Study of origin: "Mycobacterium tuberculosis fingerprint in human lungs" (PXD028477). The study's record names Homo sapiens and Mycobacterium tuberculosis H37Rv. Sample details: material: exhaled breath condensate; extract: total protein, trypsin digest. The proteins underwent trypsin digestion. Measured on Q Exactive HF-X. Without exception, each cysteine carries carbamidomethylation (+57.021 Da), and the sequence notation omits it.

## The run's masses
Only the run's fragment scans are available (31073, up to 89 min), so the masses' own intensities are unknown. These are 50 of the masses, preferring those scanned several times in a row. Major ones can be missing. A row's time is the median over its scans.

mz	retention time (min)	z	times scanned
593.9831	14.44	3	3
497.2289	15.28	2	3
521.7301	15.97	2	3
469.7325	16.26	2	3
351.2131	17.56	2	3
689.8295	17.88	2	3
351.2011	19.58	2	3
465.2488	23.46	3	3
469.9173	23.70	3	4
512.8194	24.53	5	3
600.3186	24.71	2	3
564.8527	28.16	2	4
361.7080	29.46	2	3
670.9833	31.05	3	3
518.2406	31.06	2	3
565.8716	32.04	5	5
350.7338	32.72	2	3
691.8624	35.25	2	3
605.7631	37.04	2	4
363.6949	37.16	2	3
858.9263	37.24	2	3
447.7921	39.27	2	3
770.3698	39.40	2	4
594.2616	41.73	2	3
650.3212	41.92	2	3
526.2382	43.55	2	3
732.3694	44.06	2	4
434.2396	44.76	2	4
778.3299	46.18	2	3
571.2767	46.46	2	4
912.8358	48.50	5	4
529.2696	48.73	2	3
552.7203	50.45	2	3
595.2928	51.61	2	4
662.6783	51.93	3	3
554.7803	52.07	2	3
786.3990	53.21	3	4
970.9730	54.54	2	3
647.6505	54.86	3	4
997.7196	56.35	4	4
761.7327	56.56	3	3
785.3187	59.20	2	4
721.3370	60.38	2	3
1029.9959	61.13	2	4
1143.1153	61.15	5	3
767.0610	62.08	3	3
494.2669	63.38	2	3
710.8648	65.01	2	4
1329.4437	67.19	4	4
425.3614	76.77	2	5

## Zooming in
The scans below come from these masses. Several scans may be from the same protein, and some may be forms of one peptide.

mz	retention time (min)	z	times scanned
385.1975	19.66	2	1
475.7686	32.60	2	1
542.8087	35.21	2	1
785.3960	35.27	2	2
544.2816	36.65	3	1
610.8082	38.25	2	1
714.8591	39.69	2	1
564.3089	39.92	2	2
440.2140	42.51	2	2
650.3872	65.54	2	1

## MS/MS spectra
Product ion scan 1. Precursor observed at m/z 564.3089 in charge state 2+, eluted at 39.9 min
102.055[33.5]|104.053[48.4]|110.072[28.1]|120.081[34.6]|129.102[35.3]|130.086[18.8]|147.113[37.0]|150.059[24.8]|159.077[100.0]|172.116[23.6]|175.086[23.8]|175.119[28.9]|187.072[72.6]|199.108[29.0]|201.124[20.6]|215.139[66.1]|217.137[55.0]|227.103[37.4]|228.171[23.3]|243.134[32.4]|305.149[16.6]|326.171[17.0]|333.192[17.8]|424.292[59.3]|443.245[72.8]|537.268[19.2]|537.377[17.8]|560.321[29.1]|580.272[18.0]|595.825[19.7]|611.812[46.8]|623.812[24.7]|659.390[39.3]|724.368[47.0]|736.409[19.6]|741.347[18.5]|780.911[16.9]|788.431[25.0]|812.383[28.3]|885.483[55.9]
Proposed peptide: IEPEVVQWK
Match probability: 0.99
From: Protein LppM (lppM, O53505, Mycobacterium tuberculosis)
Identified fragments: 443.245 (y7(2+)), 215.139 (a2), 885.483 (y7), 659.390 (y5), 147.113 (y1), 129.102 (y1-H2O), 102.055 (imm E), 243.134 (b2), 560.321 (y4), 788.431 (y6), 130.086 (y1-NH3), 333.192 (y2), 326.171 (int PEV)

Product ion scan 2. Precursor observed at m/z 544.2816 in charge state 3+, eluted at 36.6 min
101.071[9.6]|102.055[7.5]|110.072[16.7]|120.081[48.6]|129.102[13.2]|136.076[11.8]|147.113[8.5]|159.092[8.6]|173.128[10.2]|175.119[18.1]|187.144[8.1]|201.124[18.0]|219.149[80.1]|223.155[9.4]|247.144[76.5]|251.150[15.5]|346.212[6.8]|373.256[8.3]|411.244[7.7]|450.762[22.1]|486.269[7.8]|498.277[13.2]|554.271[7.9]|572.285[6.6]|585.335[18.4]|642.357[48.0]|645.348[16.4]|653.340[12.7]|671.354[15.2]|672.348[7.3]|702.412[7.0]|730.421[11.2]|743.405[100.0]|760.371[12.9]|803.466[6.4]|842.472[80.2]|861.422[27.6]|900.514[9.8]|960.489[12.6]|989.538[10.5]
Proposed peptide: HLYGTVVTDFSHVR
Match probability: 0.99
From: Probable acyl-CoA dehydrogenase FadE4 (fadE4, P96414, Mycobacterium tuberculosis)
Identified fragments: 120.081 (imm F), 861.422 (y7), 175.119 (y1), 110.072 (imm H), 645.348 (y5), 251.150 (b2), 671.354 (b6), 498.277 (y4), 760.371 (y6), 653.340 (b6-H2O), 960.489 (y8), 136.076 (imm Y), 223.155 (a2), 554.271 (b5-H2O), 411.244 (y3), 572.285 (b5)
Likely co-fragmented peptide: VFVTGPDVVR (2+), giving 247.144 (b2), 346.212 (b3), 373.256 (y3), 585.335 (y5), 642.357 (y6), 743.405 (y7), 842.472 (y8), 989.538 (y9)

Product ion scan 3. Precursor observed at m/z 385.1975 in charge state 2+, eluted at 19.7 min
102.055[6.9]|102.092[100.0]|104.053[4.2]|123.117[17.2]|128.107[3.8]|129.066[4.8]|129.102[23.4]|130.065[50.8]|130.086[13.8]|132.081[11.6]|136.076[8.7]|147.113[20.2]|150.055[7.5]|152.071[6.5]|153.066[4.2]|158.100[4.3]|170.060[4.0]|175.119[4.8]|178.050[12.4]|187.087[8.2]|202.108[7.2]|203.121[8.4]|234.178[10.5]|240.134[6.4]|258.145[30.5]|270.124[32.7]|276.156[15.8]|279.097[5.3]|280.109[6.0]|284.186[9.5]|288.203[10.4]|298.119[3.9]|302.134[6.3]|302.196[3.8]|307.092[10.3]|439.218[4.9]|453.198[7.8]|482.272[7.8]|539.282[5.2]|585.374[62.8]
Proposed peptide: MVSTFGK
Match probability: 0.90
From: Probable acyl-CoA dehydrogenase FadE4 (fadE4, P96414, Mycobacterium tuberculosis)
Identified fragments: 129.102 (y1-H2O), 147.113 (y1), 130.086 (y1-NH3), 203.121 (a2), 539.282 (y5), 104.053 (imm M)

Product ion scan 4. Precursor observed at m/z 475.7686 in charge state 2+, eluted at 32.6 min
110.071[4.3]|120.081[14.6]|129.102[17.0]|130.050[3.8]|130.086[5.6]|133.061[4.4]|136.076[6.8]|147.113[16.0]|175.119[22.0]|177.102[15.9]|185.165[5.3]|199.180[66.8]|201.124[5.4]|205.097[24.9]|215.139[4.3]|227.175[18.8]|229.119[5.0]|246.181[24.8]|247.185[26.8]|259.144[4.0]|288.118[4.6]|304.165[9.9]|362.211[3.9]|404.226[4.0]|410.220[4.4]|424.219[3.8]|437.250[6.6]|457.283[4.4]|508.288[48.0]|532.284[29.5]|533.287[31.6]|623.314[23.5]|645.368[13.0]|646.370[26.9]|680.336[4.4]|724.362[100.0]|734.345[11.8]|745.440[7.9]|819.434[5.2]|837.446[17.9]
Proposed peptide: LLTDAYVR
Match probability: 0.99
From: Probable acyl-CoA dehydrogenase FadE4 (fadE4, P96414, Mycobacterium tuberculosis)
Identified fragments: 724.362 (y6), 199.180 (a2), 508.288 (y4), 623.314 (y5), 175.119 (y1), 227.175 (b2), 837.446 (y7), 136.076 (imm Y), 437.250 (y3), 819.434 (y7-H2O), 288.118 (int TDA), 410.220 (y7-H2O(2+)), 215.139 (int LT)
Likely co-fragmented peptide: GFVLGATAGR (2+), giving 205.097 (b2), 304.165 (b3), 404.226 (y4), 532.284 (y6), 645.368 (y7)

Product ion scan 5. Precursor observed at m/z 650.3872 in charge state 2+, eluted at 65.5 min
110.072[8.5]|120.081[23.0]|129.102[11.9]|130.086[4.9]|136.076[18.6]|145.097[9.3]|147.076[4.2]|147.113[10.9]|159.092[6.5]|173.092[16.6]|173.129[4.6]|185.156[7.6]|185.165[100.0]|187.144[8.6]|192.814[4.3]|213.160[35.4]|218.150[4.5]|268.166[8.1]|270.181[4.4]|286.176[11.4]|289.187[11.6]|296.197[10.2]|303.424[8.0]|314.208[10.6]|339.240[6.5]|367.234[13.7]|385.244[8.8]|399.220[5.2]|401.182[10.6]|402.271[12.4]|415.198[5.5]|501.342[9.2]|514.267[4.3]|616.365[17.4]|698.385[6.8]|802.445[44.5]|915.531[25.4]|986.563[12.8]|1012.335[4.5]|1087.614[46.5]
Proposed peptide: VITALWDVIAAK
Match probability: 0.99
From: Probable acyl-CoA dehydrogenase FadE4 (fadE4, P96414, Mycobacterium tuberculosis)
Identified fragments: 185.165 (a2), 1087.614 (y10), 802.445 (y7), 213.160 (b2), 915.531 (y8), 616.365 (y6), 173.092 (int TA), 367.234 (b4-H2O), 986.563 (y9), 402.271 (y4), 129.102 (y1-H2O), 289.187 (y3), 286.176 (int ITA), 147.113 (y1), 401.182 (int WDV), 314.208 (b3), 296.197 (b3-H2O), 145.097 (int TA-CO), 501.342 (y5), 385.244 (b4), 268.166 (int ITA-H2O), 159.092 (imm W), 415.198 (int LWD), 130.086 (y1-NH3), 218.150 (y2), 514.267 (int LWDV)

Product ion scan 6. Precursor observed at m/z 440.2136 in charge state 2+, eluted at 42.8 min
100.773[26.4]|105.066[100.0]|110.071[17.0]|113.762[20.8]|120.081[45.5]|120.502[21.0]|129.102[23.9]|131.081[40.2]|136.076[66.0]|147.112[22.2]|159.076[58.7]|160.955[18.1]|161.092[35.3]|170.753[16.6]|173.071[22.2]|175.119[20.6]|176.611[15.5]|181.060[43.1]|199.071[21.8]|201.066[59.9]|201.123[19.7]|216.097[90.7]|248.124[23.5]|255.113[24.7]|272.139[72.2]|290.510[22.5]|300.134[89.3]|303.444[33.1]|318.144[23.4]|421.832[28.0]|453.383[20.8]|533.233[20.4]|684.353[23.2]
Proposed peptide: no confident match

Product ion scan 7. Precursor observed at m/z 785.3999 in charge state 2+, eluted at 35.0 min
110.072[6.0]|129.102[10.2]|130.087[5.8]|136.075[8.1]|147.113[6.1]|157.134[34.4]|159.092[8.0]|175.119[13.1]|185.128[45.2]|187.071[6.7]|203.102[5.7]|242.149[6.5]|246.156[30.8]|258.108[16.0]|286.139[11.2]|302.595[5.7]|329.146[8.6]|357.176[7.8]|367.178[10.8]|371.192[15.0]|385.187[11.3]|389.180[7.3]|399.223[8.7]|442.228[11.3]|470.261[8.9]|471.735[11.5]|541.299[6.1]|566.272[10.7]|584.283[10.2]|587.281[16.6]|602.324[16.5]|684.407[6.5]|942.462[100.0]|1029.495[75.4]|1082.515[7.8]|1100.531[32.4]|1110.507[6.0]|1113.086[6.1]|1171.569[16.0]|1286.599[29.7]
Proposed peptide: ALVDAASPQDIQDAR
Match probability: 0.99
From: Nucleotidyl transferase AbiEii/AbiGii toxin family protein (Rv0078A, L7N686, Mycobacterium tuberculosis)
Identified fragments: 942.462 (y8), 1029.495 (y9), 185.128 (b2), 157.134 (a2), 1100.531 (y10), 246.156 (y2), 1286.599 (y12), 602.324 (y5), 1171.569 (y11), 258.108 (int DAA), 175.119 (y1), 471.735 (y8(2+)), 286.139 (int VDA), 470.261 (b5), 399.223 (b4), 357.176 (int QDI), 1082.515 (y10-H2O), 187.071 (int DA), 242.149 (int IQ), 541.299 (b6)

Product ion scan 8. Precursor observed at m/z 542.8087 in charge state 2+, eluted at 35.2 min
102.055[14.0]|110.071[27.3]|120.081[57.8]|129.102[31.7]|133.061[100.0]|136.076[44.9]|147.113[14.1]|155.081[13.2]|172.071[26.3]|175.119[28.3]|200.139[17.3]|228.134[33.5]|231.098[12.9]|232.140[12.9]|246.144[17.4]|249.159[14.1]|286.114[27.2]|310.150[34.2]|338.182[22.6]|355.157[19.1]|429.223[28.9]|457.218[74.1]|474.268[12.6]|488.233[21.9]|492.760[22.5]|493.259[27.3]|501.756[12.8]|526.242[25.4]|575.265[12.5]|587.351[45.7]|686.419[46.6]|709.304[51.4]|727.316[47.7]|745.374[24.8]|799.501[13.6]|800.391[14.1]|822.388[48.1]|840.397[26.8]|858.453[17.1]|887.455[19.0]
Proposed peptide: NGNIVILEGR
Match probability: 0.99
From: Protein LppM (lppM, O53505, Mycobacterium tuberculosis)
Identified fragments: 686.419 (y6), 587.351 (y5), 175.119 (y1), 286.114 (b3), 172.071 (b2), 102.055 (imm E), 799.501 (y7), 232.140 (y2), 474.268 (y4)

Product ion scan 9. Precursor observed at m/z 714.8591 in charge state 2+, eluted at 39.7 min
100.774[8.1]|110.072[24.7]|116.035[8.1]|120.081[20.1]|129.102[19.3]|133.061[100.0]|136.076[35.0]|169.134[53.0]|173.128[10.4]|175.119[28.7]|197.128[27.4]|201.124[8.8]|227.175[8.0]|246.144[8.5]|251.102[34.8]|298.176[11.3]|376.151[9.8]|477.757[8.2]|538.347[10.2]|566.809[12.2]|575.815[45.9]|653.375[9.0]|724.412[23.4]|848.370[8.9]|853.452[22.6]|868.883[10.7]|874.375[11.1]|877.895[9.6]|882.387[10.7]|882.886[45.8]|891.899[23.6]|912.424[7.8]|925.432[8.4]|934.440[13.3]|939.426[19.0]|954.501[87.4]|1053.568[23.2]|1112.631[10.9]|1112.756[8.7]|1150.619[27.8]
Proposed peptide: DYPVTEADILHR
Match probability: 0.99
From: Probable acyl-CoA dehydrogenase FadE4 (fadE4, P96414, Mycobacterium tuberculosis)
Identified fragments: 954.501 (y8), 169.134 (int PV-CO), 575.815 (y10(2+)), 136.076 (imm Y), 251.102 (a2), 175.119 (y1), 1150.619 (y10), 197.128 (int PV), 110.072 (imm H), 724.412 (y6), 1053.568 (y9), 853.452 (y7), 566.809 (y10-H2O(2+)), 298.176 (int PVT), 173.128 (int VT-CO), 538.347 (y4), 376.151 (b3), 653.375 (y5), 201.124 (int VT), 477.757 (y8(2+)), 227.175 (int IL)

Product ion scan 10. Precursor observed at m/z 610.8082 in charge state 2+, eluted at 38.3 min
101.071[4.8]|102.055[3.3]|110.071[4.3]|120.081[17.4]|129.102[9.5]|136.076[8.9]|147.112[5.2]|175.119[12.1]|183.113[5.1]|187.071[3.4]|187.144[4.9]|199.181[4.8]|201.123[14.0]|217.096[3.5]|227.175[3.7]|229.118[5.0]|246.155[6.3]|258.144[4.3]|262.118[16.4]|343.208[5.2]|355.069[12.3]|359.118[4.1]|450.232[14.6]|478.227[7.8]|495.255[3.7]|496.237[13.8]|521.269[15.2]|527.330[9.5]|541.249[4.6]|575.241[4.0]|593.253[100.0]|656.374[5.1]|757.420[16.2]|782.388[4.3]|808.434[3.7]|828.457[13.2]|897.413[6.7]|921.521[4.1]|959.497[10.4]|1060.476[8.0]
Proposed peptide: FNMATEALPAR
Match probability: 0.99
From: Probable integral membrane protein (Rv0537c, O06403, Mycobacterium tuberculosis)
Identified fragments: 120.081 (imm F), 262.118 (b2), 757.420 (y7), 828.457 (y8), 175.119 (y1), 959.497 (y9), 527.330 (y5), 246.155 (y2), 343.208 (y3), 656.374 (y6), 102.055 (imm E)
Likely co-fragmented peptide: EVADGDALYDAAVGHGDR (3+), giving 229.118 (b2), 541.249 (y5), 782.388 (y8), 897.413 (y9), 1060.476 (y10)

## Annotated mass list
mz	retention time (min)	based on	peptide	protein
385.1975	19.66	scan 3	MVSTFGK	fadE4
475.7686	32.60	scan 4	LLTDAYVR	fadE4
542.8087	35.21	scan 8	NGNIVILEGR	lppM
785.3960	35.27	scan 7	ALVDAASPQDIQDAR	Nucleotidyl transferase AbiEii/AbiGii toxin family protein (L7N686)
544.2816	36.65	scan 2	HLYGTVVTDFSHVR	fadE4
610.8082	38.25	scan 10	FNMATEALPAR	Probable integral membrane protein (O06403)
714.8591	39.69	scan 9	DYPVTEADILHR	fadE4
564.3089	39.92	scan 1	IEPEVVQWK	lppM
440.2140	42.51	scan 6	unlabelled	-
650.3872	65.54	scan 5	VITALWDVIAAK	fadE4

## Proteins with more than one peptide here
- Scans 1 and 8: 2 peptides of Protein LppM (lppM, O53505, Mycobacterium tuberculosis). These scans cover residues 115-124 and 155-163 of its 227 residues.
- Scans 2, 3, 4, 5 and 9: 5 peptides of Probable acyl-CoA dehydrogenase FadE4 (fadE4, P96414, Mycobacterium tuberculosis). These scans cover residues 174-180, 222-233, 275-288, 290-297 and 340-351 of its 568 residues.